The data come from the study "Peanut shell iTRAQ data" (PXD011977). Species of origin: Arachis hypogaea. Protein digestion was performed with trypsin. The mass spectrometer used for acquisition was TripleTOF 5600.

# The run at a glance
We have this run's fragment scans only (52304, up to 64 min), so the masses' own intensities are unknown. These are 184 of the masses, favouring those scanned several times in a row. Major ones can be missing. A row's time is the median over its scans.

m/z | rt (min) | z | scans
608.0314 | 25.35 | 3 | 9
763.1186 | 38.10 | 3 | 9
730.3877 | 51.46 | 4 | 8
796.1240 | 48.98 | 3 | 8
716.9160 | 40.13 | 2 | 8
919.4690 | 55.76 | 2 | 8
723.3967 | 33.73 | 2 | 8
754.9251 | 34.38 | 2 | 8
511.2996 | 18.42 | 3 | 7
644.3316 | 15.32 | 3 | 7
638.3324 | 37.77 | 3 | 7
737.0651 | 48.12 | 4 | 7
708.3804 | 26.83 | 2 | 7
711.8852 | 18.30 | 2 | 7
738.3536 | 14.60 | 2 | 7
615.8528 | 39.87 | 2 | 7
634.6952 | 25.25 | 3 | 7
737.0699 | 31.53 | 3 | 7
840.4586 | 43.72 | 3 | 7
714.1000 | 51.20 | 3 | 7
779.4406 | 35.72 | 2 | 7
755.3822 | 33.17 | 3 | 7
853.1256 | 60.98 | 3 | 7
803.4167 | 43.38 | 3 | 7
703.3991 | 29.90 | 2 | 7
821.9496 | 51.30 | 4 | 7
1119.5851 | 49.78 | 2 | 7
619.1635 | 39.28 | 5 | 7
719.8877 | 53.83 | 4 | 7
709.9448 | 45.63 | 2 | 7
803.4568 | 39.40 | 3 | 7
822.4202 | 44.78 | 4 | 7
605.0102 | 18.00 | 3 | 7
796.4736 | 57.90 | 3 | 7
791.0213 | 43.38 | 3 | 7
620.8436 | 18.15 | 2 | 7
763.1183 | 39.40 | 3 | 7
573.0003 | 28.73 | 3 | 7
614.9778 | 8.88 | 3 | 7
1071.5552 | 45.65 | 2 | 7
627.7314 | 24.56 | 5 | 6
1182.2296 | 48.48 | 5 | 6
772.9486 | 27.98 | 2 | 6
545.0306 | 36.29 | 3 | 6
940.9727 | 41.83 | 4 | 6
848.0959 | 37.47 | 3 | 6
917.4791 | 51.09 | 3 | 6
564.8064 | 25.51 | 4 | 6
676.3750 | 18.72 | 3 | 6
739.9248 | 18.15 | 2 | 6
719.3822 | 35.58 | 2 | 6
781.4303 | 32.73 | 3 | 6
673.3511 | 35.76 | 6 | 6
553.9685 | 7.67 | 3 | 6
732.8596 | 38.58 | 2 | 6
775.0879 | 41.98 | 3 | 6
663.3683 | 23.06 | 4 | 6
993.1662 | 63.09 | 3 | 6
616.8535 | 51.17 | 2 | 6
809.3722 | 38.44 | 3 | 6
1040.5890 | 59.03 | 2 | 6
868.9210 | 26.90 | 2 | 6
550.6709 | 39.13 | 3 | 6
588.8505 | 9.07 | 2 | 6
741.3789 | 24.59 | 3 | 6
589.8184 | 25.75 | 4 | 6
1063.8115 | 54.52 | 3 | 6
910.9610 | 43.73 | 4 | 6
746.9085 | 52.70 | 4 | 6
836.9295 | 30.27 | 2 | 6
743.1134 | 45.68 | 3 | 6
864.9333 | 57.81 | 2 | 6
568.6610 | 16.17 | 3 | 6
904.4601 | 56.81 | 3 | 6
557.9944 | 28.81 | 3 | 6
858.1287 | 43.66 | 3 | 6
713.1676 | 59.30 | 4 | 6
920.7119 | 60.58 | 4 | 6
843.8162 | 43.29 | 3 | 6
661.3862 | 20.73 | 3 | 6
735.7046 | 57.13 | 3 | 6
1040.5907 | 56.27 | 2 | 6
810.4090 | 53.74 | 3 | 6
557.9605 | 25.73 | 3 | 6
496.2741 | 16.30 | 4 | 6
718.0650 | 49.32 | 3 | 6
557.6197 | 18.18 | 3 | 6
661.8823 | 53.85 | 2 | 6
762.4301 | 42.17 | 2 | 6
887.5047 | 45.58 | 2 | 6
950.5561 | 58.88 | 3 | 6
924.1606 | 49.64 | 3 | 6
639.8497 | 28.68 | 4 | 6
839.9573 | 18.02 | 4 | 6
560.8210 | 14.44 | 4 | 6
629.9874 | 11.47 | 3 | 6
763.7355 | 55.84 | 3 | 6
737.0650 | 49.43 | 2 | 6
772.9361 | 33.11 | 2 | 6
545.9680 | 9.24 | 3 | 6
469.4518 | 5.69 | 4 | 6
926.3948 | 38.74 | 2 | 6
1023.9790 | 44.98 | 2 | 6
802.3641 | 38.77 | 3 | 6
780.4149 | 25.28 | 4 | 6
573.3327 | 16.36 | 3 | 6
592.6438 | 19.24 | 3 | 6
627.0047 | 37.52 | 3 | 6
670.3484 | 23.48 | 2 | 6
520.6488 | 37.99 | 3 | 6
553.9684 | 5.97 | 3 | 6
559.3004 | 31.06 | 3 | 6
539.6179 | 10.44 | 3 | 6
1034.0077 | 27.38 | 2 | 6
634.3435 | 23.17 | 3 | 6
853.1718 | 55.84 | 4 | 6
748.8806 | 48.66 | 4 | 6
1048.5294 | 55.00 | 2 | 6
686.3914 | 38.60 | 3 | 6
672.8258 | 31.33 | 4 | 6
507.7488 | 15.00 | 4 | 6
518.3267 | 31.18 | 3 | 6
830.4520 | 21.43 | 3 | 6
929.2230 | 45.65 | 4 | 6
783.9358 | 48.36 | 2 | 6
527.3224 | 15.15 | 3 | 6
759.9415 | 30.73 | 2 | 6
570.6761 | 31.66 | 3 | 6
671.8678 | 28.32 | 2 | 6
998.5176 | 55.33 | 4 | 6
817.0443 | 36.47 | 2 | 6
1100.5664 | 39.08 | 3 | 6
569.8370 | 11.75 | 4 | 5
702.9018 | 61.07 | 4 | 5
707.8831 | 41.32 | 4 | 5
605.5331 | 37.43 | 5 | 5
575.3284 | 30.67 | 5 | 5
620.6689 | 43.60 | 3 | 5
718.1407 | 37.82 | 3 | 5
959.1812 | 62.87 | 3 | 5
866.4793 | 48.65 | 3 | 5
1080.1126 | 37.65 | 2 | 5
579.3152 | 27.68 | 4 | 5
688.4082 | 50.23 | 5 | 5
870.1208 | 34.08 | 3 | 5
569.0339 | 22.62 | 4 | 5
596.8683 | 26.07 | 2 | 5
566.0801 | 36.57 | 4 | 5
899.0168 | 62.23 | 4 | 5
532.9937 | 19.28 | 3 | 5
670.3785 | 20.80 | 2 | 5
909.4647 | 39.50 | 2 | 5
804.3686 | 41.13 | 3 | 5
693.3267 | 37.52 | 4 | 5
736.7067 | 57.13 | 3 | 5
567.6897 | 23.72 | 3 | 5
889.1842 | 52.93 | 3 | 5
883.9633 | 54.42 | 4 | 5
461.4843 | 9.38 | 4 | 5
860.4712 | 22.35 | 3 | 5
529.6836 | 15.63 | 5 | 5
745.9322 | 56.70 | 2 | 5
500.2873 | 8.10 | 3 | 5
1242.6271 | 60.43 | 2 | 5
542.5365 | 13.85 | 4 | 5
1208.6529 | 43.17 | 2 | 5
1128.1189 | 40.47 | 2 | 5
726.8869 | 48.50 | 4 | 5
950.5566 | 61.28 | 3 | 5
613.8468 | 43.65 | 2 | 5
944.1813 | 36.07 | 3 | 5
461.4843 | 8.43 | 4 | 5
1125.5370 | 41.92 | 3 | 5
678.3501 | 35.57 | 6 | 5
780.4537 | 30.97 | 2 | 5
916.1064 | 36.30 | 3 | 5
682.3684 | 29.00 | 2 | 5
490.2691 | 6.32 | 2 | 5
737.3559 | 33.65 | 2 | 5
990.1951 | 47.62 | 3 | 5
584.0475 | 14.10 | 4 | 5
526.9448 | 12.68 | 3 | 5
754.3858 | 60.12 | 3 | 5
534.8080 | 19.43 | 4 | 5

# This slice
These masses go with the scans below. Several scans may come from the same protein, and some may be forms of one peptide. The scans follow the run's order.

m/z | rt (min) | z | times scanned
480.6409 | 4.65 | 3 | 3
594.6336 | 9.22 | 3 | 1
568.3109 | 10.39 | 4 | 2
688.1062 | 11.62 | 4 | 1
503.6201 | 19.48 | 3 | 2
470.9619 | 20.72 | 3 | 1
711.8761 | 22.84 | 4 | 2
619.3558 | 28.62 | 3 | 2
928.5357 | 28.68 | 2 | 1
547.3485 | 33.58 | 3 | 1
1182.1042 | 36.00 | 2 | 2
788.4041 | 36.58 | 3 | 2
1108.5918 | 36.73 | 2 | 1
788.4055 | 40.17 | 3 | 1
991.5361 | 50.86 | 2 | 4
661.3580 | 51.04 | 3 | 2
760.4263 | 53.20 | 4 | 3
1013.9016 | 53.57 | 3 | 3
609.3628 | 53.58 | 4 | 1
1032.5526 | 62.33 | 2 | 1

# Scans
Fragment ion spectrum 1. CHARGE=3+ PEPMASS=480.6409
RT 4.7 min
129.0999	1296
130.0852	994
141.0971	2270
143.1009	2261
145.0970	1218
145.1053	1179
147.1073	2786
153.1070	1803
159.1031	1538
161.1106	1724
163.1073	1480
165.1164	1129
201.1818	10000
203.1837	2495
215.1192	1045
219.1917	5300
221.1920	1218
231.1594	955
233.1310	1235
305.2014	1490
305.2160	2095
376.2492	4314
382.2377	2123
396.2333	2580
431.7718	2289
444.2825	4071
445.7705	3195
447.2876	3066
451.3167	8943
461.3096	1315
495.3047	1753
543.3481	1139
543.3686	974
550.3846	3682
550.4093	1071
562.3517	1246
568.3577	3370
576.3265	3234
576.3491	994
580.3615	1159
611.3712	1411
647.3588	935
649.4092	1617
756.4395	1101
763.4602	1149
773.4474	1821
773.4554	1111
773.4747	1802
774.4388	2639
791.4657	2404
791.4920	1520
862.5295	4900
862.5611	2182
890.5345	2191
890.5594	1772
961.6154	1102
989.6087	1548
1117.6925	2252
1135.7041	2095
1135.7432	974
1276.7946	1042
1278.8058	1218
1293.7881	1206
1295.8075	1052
Peptide: (+304.21)-RVSGSVVK(+304.21) [0.98]
Source protein: Legume lectin domain-containing protein (Ahy_A09g041435, A0A445BCS5)
Assignments: 231.16 = b1^2 | 396.23 = b5^2 | 431.77 = y6-H2O^2 | 445.77 = b6^2 | 451.32 = y1 | 461.31 = b1 | 495.30 = b7^2 | 550.38 = y2 | 773.46 = b5-H2O | 774.44 = b5-NH3 | 791.47 = b5 | 862.53 = y6-H2O | 890.53 = b6 | 989.61 = b7

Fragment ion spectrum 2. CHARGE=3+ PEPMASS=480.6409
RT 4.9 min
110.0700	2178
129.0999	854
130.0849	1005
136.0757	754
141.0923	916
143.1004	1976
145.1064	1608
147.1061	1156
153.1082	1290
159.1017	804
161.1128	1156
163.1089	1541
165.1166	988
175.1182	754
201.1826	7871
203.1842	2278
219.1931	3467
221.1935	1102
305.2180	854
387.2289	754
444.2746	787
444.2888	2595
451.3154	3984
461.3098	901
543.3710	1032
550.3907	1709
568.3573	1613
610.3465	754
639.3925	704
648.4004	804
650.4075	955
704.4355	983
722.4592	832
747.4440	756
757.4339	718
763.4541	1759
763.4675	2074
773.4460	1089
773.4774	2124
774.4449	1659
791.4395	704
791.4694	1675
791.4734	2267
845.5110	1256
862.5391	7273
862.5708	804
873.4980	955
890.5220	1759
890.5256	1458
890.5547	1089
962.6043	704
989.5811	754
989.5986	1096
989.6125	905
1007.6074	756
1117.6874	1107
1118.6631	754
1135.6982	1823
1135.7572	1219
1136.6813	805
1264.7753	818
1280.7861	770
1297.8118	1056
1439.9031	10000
Same precursor as scan 1 and at about the same time. Shared peaks include scan 1's b1, b5, b6, b7, y1 and y2.
Peptide: (+304.21)-RVSGSVVK(+304.21) [0.99]
Source protein: Legume lectin domain-containing protein (Ahy_A09g041435, A0A445BCS5)
Assignments: 387.23 = b5-H2O^2 | 451.32 = y1 | 461.31 = b1 | 550.39 = y2 | 704.44 = b4 | 763.47 = a5 | 773.45 = b5-H2O | 774.44 = b5-NH3 | 791.47 = b5 | 862.54 = y6-H2O | 873.50 = b6-NH3 | 890.53 = b6 | 989.60 = b7 | 1439.90 = parent

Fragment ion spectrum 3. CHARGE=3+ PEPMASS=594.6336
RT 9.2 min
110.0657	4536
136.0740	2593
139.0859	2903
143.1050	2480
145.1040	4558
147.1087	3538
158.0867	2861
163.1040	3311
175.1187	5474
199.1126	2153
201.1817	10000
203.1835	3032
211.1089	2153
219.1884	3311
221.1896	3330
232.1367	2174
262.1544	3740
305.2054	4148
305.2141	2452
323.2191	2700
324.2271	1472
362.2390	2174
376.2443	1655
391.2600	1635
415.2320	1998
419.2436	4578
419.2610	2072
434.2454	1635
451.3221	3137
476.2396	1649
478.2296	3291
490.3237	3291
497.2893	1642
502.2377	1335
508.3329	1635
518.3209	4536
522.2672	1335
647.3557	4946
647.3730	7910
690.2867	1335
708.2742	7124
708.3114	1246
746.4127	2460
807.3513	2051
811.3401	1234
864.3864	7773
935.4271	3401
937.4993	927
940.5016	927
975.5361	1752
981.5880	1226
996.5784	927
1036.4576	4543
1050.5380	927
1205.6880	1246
Peptide: (+304.21)-NVEVTAGVDDSESR [0.99]
Source protein: RNA helicase (Ahy_B03g061830, A0A444ZS48)
Assignments: 175.12 = y1 | 262.15 = y2 | 305.21 = intact tag | 391.26 = a1 | 419.26 = b1 | 478.23 = y4 | 490.32 = a2 | 518.32 = b2 | 647.37 = b3 | 708.27 = y6 | 807.35 = y7 | 864.39 = y8 | 975.54 = b7 | 1036.46 = y10

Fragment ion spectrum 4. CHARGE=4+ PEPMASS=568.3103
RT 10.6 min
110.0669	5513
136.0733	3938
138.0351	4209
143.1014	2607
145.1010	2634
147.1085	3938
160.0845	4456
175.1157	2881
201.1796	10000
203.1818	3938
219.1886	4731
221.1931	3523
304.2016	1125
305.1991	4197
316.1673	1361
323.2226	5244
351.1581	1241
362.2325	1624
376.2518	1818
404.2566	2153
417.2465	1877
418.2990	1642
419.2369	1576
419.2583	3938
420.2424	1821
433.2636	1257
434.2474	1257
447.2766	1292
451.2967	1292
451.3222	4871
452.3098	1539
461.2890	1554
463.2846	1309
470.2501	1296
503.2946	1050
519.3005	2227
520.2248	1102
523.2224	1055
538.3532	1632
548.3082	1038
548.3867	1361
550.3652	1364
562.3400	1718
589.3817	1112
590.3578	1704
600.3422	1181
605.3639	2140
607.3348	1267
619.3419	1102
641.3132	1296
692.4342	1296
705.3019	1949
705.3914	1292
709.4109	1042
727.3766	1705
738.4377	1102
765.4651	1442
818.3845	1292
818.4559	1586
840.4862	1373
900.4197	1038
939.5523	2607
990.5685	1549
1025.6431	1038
Peptide: unknown

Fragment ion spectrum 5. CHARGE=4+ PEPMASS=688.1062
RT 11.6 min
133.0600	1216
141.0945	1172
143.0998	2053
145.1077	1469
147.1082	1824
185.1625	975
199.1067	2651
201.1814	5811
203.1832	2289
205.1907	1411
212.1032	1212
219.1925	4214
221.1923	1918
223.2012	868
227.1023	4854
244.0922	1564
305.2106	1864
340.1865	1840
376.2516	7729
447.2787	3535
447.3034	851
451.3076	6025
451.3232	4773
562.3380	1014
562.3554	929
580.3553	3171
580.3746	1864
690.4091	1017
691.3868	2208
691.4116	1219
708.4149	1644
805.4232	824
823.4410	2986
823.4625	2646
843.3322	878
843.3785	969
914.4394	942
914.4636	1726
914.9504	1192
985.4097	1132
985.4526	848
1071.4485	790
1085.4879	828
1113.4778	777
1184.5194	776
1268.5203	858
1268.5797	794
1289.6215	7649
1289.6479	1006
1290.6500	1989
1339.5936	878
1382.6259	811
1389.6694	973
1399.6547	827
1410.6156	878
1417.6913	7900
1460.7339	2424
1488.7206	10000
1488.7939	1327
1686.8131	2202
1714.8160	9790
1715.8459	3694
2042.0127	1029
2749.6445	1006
Peptide: (+304.21)-AAPTERDEDQAPELVDQEK(+304.21) [0.99]
Source protein: RRM domain-containing protein (Ahy_Scaffold1g107434, A0A444WVN4)
Assignments: 199.11 = internal PT | 227.10 = internal PE | 244.09 = internal DQ | 305.21 = intact tag | 340.19 = internal PEL | 376.25 = b1 | 447.28 = b2 | 451.32 = y1 | 562.36 = y2-H2O | 580.36 = y2 | 690.41 = y3-H2O | 691.39 = y3-NH3 | 708.41 = y3 | 805.42 = y4-H2O | 823.44 = y4 | 914.46 = b14^2 | 1289.62 = b9 | 1399.65 = b10-H2O | 1417.69 = b10 | 1460.73 = a11 | 1488.72 = b11 | 1686.81 = a13 | 1714.82 = b13 | 2042.01 = b16

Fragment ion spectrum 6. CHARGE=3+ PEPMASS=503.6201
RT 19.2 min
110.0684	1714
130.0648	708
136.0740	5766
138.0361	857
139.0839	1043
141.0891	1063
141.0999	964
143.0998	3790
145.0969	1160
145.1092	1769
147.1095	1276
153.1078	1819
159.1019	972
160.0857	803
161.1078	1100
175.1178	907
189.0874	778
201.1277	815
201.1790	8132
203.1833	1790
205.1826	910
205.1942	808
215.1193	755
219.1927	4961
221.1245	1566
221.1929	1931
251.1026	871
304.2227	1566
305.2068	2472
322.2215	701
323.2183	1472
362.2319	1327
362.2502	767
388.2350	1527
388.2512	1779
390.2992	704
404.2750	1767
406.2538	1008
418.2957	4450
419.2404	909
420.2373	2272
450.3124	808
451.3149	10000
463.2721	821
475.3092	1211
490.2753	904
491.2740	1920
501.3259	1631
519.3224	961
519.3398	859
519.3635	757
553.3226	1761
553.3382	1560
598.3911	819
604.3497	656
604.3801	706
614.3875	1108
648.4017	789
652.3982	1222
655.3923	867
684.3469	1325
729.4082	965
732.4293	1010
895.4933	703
Peptide: (+304.21)-LTFNDYK(+304.21) [0.99]
Source protein: MD-2-related lipid-recognition domain-containing protein (Ahy_A07g031635, A0A445C4M4)
Assignments: 136.07 = Imm-Y | 390.30 = a1 | 418.30 = b1 | 451.31 = y1 | 501.33 = b2-H2O | 519.34 = b2 | 614.39 = y2 | 648.40 = b3-H2O | 729.41 = y3 | 895.49 = b5

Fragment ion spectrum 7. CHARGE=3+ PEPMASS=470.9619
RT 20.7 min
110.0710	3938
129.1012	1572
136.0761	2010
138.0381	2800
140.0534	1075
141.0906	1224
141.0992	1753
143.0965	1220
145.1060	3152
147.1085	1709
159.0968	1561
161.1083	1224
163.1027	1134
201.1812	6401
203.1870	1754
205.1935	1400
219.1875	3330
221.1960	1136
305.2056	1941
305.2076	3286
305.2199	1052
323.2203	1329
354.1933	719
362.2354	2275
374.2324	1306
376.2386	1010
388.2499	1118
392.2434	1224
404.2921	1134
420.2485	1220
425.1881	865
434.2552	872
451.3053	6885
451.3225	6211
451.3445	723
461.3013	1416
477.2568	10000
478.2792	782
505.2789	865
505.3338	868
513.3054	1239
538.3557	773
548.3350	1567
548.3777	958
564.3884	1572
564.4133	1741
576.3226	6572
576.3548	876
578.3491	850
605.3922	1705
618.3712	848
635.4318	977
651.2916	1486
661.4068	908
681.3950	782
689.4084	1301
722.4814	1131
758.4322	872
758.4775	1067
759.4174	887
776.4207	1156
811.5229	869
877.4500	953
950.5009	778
Peptide: (+304.21)-GDVLSAIK(+304.21) [0.99]
Source protein: Acetyltransferase component of pyruvate dehydrogenase complex (Ahy_B09g098673, A0A444XRV9)
Assignments: 362.24 = b1 | 451.32 = y1 | 477.26 = b2 | 548.34 = a3 | 564.41 = y2 | 576.32 = b3 | 635.43 = y3 | 689.41 = b4 | 722.48 = y4 | 758.43 = b5-H2O

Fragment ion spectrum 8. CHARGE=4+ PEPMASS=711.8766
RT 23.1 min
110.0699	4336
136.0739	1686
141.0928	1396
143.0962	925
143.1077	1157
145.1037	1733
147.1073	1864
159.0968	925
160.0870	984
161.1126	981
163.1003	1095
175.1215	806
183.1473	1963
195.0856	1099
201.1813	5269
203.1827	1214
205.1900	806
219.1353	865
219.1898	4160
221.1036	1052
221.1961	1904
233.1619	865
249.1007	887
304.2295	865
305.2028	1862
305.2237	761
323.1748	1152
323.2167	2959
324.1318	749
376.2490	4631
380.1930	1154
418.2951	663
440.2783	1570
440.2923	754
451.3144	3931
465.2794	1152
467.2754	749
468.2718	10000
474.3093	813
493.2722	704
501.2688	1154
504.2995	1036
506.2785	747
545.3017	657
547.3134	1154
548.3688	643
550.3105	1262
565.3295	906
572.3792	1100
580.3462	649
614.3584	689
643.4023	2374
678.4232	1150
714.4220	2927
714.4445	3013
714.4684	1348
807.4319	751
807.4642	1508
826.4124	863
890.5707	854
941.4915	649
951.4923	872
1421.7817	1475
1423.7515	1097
Peptide: unidentified

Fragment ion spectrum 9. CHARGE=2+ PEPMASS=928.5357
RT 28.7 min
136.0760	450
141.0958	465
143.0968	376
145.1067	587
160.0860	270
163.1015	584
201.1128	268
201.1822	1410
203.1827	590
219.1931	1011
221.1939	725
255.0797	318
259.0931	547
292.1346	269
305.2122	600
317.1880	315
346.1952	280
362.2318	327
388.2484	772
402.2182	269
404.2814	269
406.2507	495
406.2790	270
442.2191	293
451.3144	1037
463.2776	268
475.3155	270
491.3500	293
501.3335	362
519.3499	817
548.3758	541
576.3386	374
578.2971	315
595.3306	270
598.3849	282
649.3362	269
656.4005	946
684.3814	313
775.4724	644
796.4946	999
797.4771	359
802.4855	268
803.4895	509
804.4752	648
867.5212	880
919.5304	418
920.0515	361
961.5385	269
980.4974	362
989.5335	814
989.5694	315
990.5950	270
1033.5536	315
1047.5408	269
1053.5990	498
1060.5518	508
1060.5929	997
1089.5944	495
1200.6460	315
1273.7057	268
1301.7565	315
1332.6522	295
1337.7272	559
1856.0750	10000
Peptide: (+304.21)-TIHFWAPTFK(+304.21) [0.99]
Source protein: Mitochondrial pyruvate carrier (Ahy_A04g021146, A0A445DJE5)
Assignments: 305.21 = intact tag | 451.31 = y1 | 491.35 = a2 | 501.33 = b2-H2O | 519.35 = b2 | 598.38 = y2 | 656.40 = b3 | 796.49 = y4 | 867.52 = y5 | 919.53 = parent-H2O^2 | 989.53 = b5 | 1053.60 = y6 | 1060.59 = b6 | 1337.73 = y8

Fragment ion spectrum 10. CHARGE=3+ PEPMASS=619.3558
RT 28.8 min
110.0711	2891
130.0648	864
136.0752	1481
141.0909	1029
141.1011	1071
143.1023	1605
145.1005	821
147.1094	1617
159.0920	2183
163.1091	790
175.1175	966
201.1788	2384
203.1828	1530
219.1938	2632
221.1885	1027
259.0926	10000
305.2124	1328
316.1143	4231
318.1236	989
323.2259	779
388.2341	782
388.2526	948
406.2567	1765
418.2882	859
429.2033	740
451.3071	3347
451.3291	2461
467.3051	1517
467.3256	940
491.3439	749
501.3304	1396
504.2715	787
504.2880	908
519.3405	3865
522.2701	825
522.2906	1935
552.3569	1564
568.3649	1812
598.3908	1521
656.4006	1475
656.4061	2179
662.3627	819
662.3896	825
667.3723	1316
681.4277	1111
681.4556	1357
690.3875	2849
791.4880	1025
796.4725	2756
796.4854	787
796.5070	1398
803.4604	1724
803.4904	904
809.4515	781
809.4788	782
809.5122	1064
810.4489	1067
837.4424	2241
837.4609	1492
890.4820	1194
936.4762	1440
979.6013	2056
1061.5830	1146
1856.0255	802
The same neutral mass as scan 9, in a different charge state and at about the same time. Shared peaks include scan 9's b2, b3, y1, y2 and y4.
Peptide: (+304.21)-TIHFWAPTFK(+304.21) [0.99]
Source protein: Mitochondrial pyruvate carrier (Ahy_A04g021146, A0A445DJE5)
Assignments: 110.07 = Imm-H | 159.09 = Imm-W | 305.21 = intact tag | 406.26 = b1 | 451.31 = y1 | 491.34 = a2 | 501.33 = b2-H2O | 519.34 = b2 | 598.39 = y2 | 656.40 = b3 | 681.43 = y3-H2O | 796.49 = y4 | 803.46 = b4

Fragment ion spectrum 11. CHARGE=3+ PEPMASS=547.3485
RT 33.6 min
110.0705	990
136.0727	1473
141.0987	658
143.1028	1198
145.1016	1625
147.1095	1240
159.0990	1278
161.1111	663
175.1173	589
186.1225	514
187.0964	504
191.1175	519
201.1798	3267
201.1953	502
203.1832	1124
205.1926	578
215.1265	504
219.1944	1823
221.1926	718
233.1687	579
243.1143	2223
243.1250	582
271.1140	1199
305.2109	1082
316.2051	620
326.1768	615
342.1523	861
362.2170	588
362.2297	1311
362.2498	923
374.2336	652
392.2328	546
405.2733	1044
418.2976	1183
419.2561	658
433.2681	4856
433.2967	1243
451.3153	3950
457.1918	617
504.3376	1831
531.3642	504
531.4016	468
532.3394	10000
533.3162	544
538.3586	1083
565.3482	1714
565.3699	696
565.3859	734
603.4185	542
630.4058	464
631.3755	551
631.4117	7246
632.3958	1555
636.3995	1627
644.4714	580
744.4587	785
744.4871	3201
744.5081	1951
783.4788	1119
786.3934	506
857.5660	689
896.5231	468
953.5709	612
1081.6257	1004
Peptide: (+304.21)-GAVVLIFANK(+304.21) [0.99]
Source protein: ADP-ribosylation factor (Ahy_B01g055108, A0A445AV70)
Assignments: 305.21 = intact tag | 362.23 = b1 | 392.23 = y4^2 | 405.27 = a2 | 433.27 = b2 | 451.32 = y1 | 504.34 = a3 | 532.34 = b3 | 565.37 = y2 | 631.41 = b4 | 636.40 = y3 | 744.49 = b5 | 783.48 = y4 | 857.57 = b6

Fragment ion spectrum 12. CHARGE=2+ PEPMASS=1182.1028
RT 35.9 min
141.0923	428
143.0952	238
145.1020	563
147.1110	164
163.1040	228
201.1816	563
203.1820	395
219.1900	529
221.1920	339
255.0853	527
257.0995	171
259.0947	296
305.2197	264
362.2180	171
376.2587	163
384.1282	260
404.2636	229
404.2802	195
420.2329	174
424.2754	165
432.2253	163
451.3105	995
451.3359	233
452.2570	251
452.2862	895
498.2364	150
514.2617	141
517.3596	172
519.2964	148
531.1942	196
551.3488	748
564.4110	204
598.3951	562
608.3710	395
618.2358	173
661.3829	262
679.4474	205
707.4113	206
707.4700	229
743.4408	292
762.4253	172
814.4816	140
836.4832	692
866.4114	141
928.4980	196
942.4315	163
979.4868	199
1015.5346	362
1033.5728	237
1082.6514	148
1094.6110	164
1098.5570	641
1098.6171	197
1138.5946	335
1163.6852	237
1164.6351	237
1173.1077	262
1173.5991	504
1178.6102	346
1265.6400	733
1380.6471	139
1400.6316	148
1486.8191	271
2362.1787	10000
Peptide: (+304.21)-FVGVEFDSYSNSEFK(+304.21) [0.99]
Source protein: Legume lectin domain-containing protein (Ahy_A09g041435, A0A445BCS5)
Assignments: 451.31 = y1 | 452.29 = b1 | 551.35 = b2 | 598.40 = y2 | 608.37 = b3 | 836.48 = b5 | 928.50 = y5 | 1015.53 = y6 | 1098.56 = b7 | 1173.11 = parent-H2O^2 | 1173.60 = parent-NH3^2 | 1178.61 = y7 | 1265.64 = y8 | 1380.65 = y9

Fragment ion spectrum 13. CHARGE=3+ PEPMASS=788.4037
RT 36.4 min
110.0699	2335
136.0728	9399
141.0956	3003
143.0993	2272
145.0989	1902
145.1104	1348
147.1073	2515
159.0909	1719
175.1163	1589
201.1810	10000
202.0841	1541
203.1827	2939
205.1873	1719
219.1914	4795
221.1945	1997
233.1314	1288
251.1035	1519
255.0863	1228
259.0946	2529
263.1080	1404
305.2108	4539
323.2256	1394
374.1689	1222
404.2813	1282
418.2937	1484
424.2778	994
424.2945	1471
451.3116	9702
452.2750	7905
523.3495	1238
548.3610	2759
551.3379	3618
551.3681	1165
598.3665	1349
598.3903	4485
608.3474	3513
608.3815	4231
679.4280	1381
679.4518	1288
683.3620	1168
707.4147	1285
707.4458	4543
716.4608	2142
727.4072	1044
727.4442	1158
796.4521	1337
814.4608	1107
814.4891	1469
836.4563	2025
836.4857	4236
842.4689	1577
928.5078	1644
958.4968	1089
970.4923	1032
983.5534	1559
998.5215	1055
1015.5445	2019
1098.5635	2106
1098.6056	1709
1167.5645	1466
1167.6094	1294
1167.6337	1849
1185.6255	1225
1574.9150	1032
The same neutral mass as scan 12, at another charge. Recurring here: that scan's b1, b3, b5, b7, y1, y2, y5 and y6.
Peptide: (+304.21)-FVGVEFDSYSNSEFK(+304.21) [0.99]
Source protein: Legume lectin domain-containing protein (Ahy_A09g041435, A0A445BCS5)
Assignments: 136.07 = Imm-Y | 424.28 = a1 | 451.31 = y1 | 452.28 = b1 | 523.35 = a2 | 598.39 = y2 | 608.38 = b3 | 679.45 = a4 | 707.45 = b4 | 796.45 = y4-H2O | 814.46 = y4 | 836.49 = b5 | 928.51 = y5 | 983.55 = b6 | 998.52 = y6-NH3 | 1015.54 = y6 | 1098.56 = b7 | 1167.61 = b8-H2O | 1185.63 = b8

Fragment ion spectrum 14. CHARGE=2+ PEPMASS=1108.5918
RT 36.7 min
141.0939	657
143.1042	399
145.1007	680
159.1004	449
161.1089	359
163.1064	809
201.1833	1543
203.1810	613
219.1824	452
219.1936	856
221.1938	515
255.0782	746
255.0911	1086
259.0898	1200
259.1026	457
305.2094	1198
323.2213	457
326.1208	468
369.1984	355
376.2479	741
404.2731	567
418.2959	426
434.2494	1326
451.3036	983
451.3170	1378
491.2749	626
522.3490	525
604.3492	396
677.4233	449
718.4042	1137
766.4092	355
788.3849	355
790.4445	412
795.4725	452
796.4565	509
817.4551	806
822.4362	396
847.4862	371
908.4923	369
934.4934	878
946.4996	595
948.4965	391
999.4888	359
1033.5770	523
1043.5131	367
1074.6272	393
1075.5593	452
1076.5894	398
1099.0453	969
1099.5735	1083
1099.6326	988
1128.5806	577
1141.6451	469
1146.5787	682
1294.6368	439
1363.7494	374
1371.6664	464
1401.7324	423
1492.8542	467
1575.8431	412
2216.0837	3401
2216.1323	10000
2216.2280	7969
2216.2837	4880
Peptide: (+304.21)-EGINVEEAFQC(+57.02)IAK(+304.21) [0.99]
Source protein: Ras-related protein Rab7 (Ahy_B03g068119, M1FT17)
Assignments: 305.21 = intact tag | 434.25 = b1 | 451.32 = y1 | 491.27 = b2 | 522.35 = y2 | 604.35 = b3 | 718.40 = b4 | 795.47 = y4 | 946.50 = b6 | 1075.56 = b7 | 1099.57 = parent-H2O^2 | 1128.58 = b8-H2O | 1141.65 = y7 | 1146.58 = b8

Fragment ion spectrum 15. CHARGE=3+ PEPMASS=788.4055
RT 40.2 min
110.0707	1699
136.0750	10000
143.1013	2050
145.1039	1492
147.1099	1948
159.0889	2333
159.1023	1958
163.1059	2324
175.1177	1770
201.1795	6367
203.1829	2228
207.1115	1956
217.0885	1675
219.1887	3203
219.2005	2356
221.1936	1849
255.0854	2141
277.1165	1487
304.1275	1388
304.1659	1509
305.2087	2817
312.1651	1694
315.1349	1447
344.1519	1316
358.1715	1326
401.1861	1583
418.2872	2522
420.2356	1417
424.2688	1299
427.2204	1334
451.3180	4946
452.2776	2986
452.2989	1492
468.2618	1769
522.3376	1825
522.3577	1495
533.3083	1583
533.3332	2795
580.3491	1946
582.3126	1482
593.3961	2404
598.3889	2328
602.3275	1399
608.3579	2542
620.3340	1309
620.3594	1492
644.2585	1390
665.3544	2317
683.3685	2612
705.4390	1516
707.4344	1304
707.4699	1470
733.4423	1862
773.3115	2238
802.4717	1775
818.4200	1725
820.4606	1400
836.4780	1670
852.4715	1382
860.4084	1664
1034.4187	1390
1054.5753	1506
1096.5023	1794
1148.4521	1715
The same neutral mass as scan 12, in a different charge state, but 4 min later. Recurring here: that scan's b1, b5, y1 and y2.
Peptide: (+304.21)-FVGVEFDSYSNSEFK(+304.21) [0.90]
Source protein: Legume lectin domain-containing protein (Ahy_A09g041435, A0A445BCS5)
Assignments: 136.08 = Imm-Y | 305.21 = intact tag | 451.32 = y1 | 452.28 = b1 | 533.33 = b2-H2O | 598.39 = y2 | 707.43 = b4 | 836.48 = b5

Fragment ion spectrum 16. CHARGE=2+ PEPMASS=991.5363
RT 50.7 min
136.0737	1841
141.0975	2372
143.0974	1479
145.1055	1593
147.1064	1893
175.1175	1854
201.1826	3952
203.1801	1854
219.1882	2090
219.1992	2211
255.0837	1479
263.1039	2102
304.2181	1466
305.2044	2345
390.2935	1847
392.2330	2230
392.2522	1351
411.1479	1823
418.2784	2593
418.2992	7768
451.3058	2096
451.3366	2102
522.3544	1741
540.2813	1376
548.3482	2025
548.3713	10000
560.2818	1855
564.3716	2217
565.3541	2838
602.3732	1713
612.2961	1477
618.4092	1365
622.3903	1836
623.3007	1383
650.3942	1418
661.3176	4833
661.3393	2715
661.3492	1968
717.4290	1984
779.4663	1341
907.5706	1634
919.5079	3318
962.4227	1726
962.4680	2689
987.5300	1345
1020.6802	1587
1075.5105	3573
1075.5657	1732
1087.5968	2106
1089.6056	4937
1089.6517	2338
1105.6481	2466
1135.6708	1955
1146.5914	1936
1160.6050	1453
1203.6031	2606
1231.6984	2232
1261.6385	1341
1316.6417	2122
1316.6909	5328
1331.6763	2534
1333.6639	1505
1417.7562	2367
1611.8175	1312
Peptide: (+304.21)-LFTLQIWDTAGQER [0.99]
Source protein: Ras-related protein Rab7 (Ahy_B03g068119, M1FT17)
Assignments: 175.12 = y1 | 390.29 = a1 | 418.30 = b1 | 560.28 = y5 | 565.35 = b2 | 661.32 = y6 | 907.57 = b5 | 962.42 = y8 | 1075.51 = y9 | 1316.64 = y11

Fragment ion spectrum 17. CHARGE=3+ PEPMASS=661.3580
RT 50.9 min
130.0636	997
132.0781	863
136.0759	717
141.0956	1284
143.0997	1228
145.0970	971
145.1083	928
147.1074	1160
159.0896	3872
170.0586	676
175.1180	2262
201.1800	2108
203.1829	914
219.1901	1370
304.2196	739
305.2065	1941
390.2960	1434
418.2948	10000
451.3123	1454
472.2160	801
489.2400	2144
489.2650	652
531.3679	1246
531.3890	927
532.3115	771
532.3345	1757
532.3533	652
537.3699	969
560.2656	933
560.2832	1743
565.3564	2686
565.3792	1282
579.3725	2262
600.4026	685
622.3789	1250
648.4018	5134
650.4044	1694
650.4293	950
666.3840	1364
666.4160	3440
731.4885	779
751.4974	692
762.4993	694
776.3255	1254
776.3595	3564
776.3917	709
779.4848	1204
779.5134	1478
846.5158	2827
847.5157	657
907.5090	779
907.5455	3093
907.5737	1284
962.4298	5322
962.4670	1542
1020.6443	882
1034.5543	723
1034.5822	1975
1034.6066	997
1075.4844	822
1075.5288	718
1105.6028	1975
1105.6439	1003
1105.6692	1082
The same neutral mass as scan 16, in a different charge state and at about the same time. The peaks in common include scan 16's b1, b2, y1, y5, y8 and y9.
Peptide: (+304.21)-LFTLQIWDTAGQER [0.99]
Source protein: Ras-related protein Rab7 (Ahy_B03g068119, M1FT17)
Assignments: 159.09 = Imm-W | 175.12 = y1 | 390.30 = a1 | 418.29 = b1 | 472.22 = y4-NH3 | 489.24 = y4 | 537.37 = a2 | 560.28 = y5 | 565.36 = b2 | 648.40 = b3-H2O | 666.42 = b3 | 751.50 = a4 | 776.36 = y7 | 779.48 = b4 | 907.55 = b5 | 962.43 = y8 | 1020.64 = b6 | 1075.53 = y9

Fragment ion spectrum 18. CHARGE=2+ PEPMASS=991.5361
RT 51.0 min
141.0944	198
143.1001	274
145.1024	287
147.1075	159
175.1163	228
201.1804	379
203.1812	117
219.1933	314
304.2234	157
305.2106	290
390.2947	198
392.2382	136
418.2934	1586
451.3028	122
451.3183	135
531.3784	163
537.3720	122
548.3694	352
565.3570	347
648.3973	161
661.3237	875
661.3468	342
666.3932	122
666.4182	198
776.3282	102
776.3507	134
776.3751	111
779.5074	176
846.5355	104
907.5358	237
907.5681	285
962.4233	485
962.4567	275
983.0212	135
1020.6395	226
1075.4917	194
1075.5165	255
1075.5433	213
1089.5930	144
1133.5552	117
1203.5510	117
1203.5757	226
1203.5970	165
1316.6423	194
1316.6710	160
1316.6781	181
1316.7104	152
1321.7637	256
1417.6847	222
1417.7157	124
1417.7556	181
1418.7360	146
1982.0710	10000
The same precursor as scan 16 and at about the same time. Shared peaks include that scan's b1, b2, b5, y1, y6, y8, y9 and y11.
Peptide: (+304.21)-LFTLQIWDTAGQER [0.99]
Source protein: Ras-related protein Rab7 (Ahy_B03g068119, M1FT17)
Assignments: 175.12 = y1 | 305.21 = intact tag | 390.29 = a1 | 418.29 = b1 | 537.37 = a2 | 565.36 = b2 | 648.40 = b3-H2O | 661.32 = y6 | 666.42 = b3 | 776.35 = y7 | 779.51 = b4 | 907.57 = b5 | 962.42 = y8 | 983.02 = parent-NH3^2 | 1020.64 = b6 | 1075.52 = y9 | 1203.58 = y10 | 1316.67 = y11 | 1321.76 = b8 | 1417.72 = y12 | 1982.07 = parent

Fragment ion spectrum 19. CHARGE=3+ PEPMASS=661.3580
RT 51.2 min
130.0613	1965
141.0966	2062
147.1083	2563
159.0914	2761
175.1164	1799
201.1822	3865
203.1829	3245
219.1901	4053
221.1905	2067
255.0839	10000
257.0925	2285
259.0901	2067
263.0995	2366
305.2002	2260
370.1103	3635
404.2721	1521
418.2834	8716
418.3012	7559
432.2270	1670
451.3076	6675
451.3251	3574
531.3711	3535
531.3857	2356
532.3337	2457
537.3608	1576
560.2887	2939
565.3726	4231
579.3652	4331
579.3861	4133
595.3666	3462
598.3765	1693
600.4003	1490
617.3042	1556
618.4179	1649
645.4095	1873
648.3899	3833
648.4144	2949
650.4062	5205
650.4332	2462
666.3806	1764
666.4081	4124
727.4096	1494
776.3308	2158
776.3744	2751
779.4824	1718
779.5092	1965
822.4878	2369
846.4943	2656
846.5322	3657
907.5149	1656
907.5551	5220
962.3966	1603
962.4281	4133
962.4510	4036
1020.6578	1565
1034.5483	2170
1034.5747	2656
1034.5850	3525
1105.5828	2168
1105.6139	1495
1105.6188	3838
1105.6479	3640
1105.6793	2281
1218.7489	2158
The same precursor as scan 17 and at about the same time. Recurring here: scan 17's b1, b3, b5, b6, y1, y5, y7 and y8.
Peptide: (+304.21)-LFTLQIWDTAGQER [0.99]
Source protein: Ras-related protein Rab7 (Ahy_B03g068119, M1FT17)
Assignments: 159.09 = Imm-W | 175.12 = y1 | 418.30 = b1 | 432.23 = y3 | 537.36 = a2 | 560.29 = y5 | 565.37 = b2 | 648.41 = b3-H2O | 666.41 = b3 | 776.37 = y7 | 779.51 = b4 | 907.56 = b5 | 962.43 = y8 | 1020.66 = b6

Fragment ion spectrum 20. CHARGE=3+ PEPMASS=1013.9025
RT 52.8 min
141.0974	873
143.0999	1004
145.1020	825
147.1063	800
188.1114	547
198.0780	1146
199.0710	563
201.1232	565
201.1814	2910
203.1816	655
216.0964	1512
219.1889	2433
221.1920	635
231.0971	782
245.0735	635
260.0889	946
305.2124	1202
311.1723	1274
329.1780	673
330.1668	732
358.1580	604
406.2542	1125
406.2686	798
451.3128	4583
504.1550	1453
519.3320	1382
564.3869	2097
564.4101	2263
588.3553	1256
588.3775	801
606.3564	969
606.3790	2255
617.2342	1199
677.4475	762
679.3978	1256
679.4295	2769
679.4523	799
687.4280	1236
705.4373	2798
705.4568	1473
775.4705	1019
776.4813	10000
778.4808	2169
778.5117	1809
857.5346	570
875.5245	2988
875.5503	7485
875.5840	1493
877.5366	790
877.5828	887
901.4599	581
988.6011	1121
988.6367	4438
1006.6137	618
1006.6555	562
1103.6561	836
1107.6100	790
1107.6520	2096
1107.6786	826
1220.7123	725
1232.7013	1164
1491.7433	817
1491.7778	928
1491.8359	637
Peptide: (+304.21)-TLSVAVIN(+0.98)ESGDINTITEVVDLK(+304.21) [0.98]
Source protein: Legume lectin domain-containing protein (Ahy_A09g041435, A0A445BCS5)
Assignments: 201.12 = internal LS | 216.10 = internal NT | 231.10 = internal TE | 260.09 = internal SGD | 305.21 = intact tag | 330.17 = internal TEV | 358.16 = internal IN(+0.98)E | 406.25 = b1 | 451.31 = y1 | 564.41 = y2 | 588.36 = b3-H2O | 606.38 = b3 | 677.45 = a4 | 679.43 = y3 | 687.43 = b4-H2O | 705.44 = b4 | 776.48 = b5 | 778.51 = y4 | 857.53 = b6-H2O | 875.55 = b6 | 877.58 = y5 | 988.60 = y6-H2O | 988.64 = b7 | 1006.61 = y6 | 1103.66 = b8 | 1107.65 = y7 | 1232.70 = b9 | 1491.78 = b12

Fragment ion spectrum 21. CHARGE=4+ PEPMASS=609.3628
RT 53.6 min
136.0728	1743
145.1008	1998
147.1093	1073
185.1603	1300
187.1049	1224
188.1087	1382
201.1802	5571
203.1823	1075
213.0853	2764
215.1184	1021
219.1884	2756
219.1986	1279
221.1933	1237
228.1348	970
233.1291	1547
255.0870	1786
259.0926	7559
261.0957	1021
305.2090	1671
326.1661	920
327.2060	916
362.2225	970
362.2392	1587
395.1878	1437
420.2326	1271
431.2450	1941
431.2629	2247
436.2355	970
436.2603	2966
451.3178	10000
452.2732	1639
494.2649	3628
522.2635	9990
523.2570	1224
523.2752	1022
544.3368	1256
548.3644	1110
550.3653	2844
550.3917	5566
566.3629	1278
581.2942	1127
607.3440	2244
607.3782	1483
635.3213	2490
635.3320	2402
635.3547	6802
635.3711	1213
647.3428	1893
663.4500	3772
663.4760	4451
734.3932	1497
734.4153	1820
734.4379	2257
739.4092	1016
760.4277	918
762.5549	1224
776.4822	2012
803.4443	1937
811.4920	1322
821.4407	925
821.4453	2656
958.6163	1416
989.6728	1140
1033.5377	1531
Peptide: (+304.21)-GC(+57.02)IVSPDLSVLNLVIVK(+304.21) [0.99]
Source protein: 40S ribosomal protein S6 (Ahy_A09g045942, A0A445BNH3)
Assignments: 327.21 = internal VLN | 362.24 = b1 | 451.32 = y1 | 494.26 = a2 | 522.26 = b2 | 550.39 = y2 | 607.34 = a3 | 635.35 = b3 | 663.48 = y3 | 734.42 = b4 | 762.55 = y4 | 803.44 = b5-H2O | 821.45 = b5 | 989.67 = y6 | 1033.54 = b7

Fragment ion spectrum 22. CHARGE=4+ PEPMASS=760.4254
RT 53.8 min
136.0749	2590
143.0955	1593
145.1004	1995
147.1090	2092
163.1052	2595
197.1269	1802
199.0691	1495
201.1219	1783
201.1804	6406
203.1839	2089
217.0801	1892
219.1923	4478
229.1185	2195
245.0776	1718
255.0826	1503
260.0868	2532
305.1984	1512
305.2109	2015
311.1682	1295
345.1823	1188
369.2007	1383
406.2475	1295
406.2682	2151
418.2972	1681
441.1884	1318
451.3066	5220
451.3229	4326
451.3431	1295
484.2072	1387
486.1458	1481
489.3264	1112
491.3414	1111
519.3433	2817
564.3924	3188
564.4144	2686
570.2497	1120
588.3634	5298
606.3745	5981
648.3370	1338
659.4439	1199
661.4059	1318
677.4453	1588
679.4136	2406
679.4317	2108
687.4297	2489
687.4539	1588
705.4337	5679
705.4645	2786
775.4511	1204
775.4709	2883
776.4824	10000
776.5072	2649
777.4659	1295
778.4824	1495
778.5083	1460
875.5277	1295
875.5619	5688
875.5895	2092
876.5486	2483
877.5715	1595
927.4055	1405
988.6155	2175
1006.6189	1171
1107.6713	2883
Compared with scan 20, this peptide measures about 1.01 Da lighter. Shared peaks include that scan's b6, b7, y1, y3, y4, y5, y6 and y7.
Peptide: (+304.21)-TLSVAVINESGDINTITEVVDLK(+304.21) [0.99]
Source protein: Legume lectin domain-containing protein (Ahy_A09g041435, A0A445BCS5)
Assignments: 260.09 = internal SGD | 406.27 = b1 | 451.32 = y1 | 491.34 = a2 | 519.34 = b2 | 564.39 = y2 | 588.36 = b3-H2O | 606.37 = b3 | 661.41 = y9^2 | 679.43 = y3 | 687.43 = b4-H2O | 705.43 = b4 | 776.48 = b5 | 778.51 = y4 | 875.56 = b6 | 877.57 = y5 | 988.62 = b7 | 1006.62 = y6 | 1107.67 = y7

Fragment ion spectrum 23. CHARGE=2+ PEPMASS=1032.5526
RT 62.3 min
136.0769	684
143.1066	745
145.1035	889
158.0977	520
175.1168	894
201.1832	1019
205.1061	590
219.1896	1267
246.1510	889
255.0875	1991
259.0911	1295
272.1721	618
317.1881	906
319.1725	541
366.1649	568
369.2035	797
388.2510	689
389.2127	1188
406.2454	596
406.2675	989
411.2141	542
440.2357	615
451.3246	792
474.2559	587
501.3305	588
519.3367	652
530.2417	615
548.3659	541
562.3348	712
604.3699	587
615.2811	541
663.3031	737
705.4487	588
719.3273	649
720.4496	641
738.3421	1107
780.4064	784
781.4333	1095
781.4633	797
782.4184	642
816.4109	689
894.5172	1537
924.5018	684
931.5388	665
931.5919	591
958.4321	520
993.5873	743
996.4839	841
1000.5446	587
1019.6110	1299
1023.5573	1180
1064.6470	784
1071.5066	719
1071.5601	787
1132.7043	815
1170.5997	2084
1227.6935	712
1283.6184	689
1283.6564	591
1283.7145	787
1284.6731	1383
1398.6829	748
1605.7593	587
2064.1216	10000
Peptide: (+304.21)-TLFDIVAYVYADVDR [0.99]
Source protein: Metallo-beta-lactamase domain-containing protein (Ahy_B09g099869, A0A444XV60)
Assignments: 136.08 = Imm-Y | 175.12 = y1 | 389.21 = y3 | 406.27 = b1 | 501.33 = b2-H2O | 519.34 = b2 | 738.34 = y6 | 781.43 = b4 | 894.52 = b5 | 993.59 = b6 | 1023.56 = parent-H2O^2 | 1064.65 = b7 | 1071.51 = y9 | 1170.60 = y10 | 1227.69 = b8 | 1283.66 = y11 | 1398.68 = y12

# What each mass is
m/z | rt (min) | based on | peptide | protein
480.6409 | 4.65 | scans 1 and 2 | (+304.21)-RVSGSVVK(+304.21) | Legume lectin domain-containing protein (A0A445BCS5)
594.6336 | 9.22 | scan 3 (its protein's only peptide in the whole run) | (+304.21)-NVEVTAGVDDSESR | RNA helicase (A0A444ZS48) (rests on one peptide)
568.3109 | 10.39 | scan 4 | no label | -
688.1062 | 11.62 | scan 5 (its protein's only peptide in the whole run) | (+304.21)-AAPTERDEDQAPELVDQEK(+304.21) | RRM domain-containing protein (A0A444WVN4) (rests on one peptide)
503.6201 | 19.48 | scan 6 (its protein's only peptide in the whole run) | (+304.21)-LTFNDYK(+304.21) | MD-2-related lipid-recognition domain-containing protein (A0A445C4M4) (rests on one peptide)
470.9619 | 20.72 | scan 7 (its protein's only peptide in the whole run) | (+304.21)-GDVLSAIK(+304.21) | Acetyltransferase component of pyruvate dehydrogenase complex (A0A444XRV9) (rests on one peptide)
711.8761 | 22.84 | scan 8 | no label | -
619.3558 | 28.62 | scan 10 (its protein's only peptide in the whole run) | (+304.21)-TIHFWAPTFK(+304.21) | Mitochondrial pyruvate carrier (A0A445DJE5) (rests on one peptide)
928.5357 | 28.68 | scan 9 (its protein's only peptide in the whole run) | (+304.21)-TIHFWAPTFK(+304.21) | Mitochondrial pyruvate carrier (A0A445DJE5) (rests on one peptide)
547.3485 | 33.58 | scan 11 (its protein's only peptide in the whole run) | (+304.21)-GAVVLIFANK(+304.21) | ADP-ribosylation factor (A0A445AV70) (rests on one peptide)
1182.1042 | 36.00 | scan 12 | (+304.21)-FVGVEFDSYSNSEFK(+304.21) | Legume lectin domain-containing protein (A0A445BCS5)
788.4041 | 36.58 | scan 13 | (+304.21)-FVGVEFDSYSNSEFK(+304.21) | Legume lectin domain-containing protein (A0A445BCS5)
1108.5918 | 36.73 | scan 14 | (+304.21)-EGINVEEAFQC(+57.02)IAK(+304.21) | Ras-related protein Rab7 (M1FT17)
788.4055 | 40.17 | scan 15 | (+304.21)-FVGVEFDSYSNSEFK(+304.21) | Legume lectin domain-containing protein (A0A445BCS5)
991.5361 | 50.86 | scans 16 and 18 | (+304.21)-LFTLQIWDTAGQER | Ras-related protein Rab7 (M1FT17)
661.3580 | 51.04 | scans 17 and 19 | (+304.21)-LFTLQIWDTAGQER | Ras-related protein Rab7 (M1FT17)
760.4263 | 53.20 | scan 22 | (+304.21)-TLSVAVINESGDINTITEVVDLK(+304.21) | Legume lectin domain-containing protein (A0A445BCS5)
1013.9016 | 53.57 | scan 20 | (+304.21)-TLSVAVIN(+0.98)ESGDINTITEVVDLK(+304.21) | Legume lectin domain-containing protein (A0A445BCS5)
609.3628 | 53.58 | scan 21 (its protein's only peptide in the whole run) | (+304.21)-GC(+57.02)IVSPDLSVLNLVIVK(+304.21) | 40S ribosomal protein S6 (A0A445BNH3) (rests on one peptide)
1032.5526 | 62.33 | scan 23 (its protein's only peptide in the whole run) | (+304.21)-TLFDIVAYVYADVDR | Metallo-beta-lactamase domain-containing protein (A0A444XV60) (rests on one peptide)

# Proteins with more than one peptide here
- Scans 1, 2, 12, 13, 15, 20 and 22: 3 peptides of Legume lectin domain-containing protein (Ahy_A09g041435, A0A445BCS5). These scans cover residues 428-442, 466-473 and 484-506 of its 558 residues.
- Scans 14, 16, 17, 18 and 19: 2 peptides of Ras-related protein Rab7 (Ahy_B03g068119, M1FT17). These scans cover residues 56-69 and 161-174 of its 206 residues.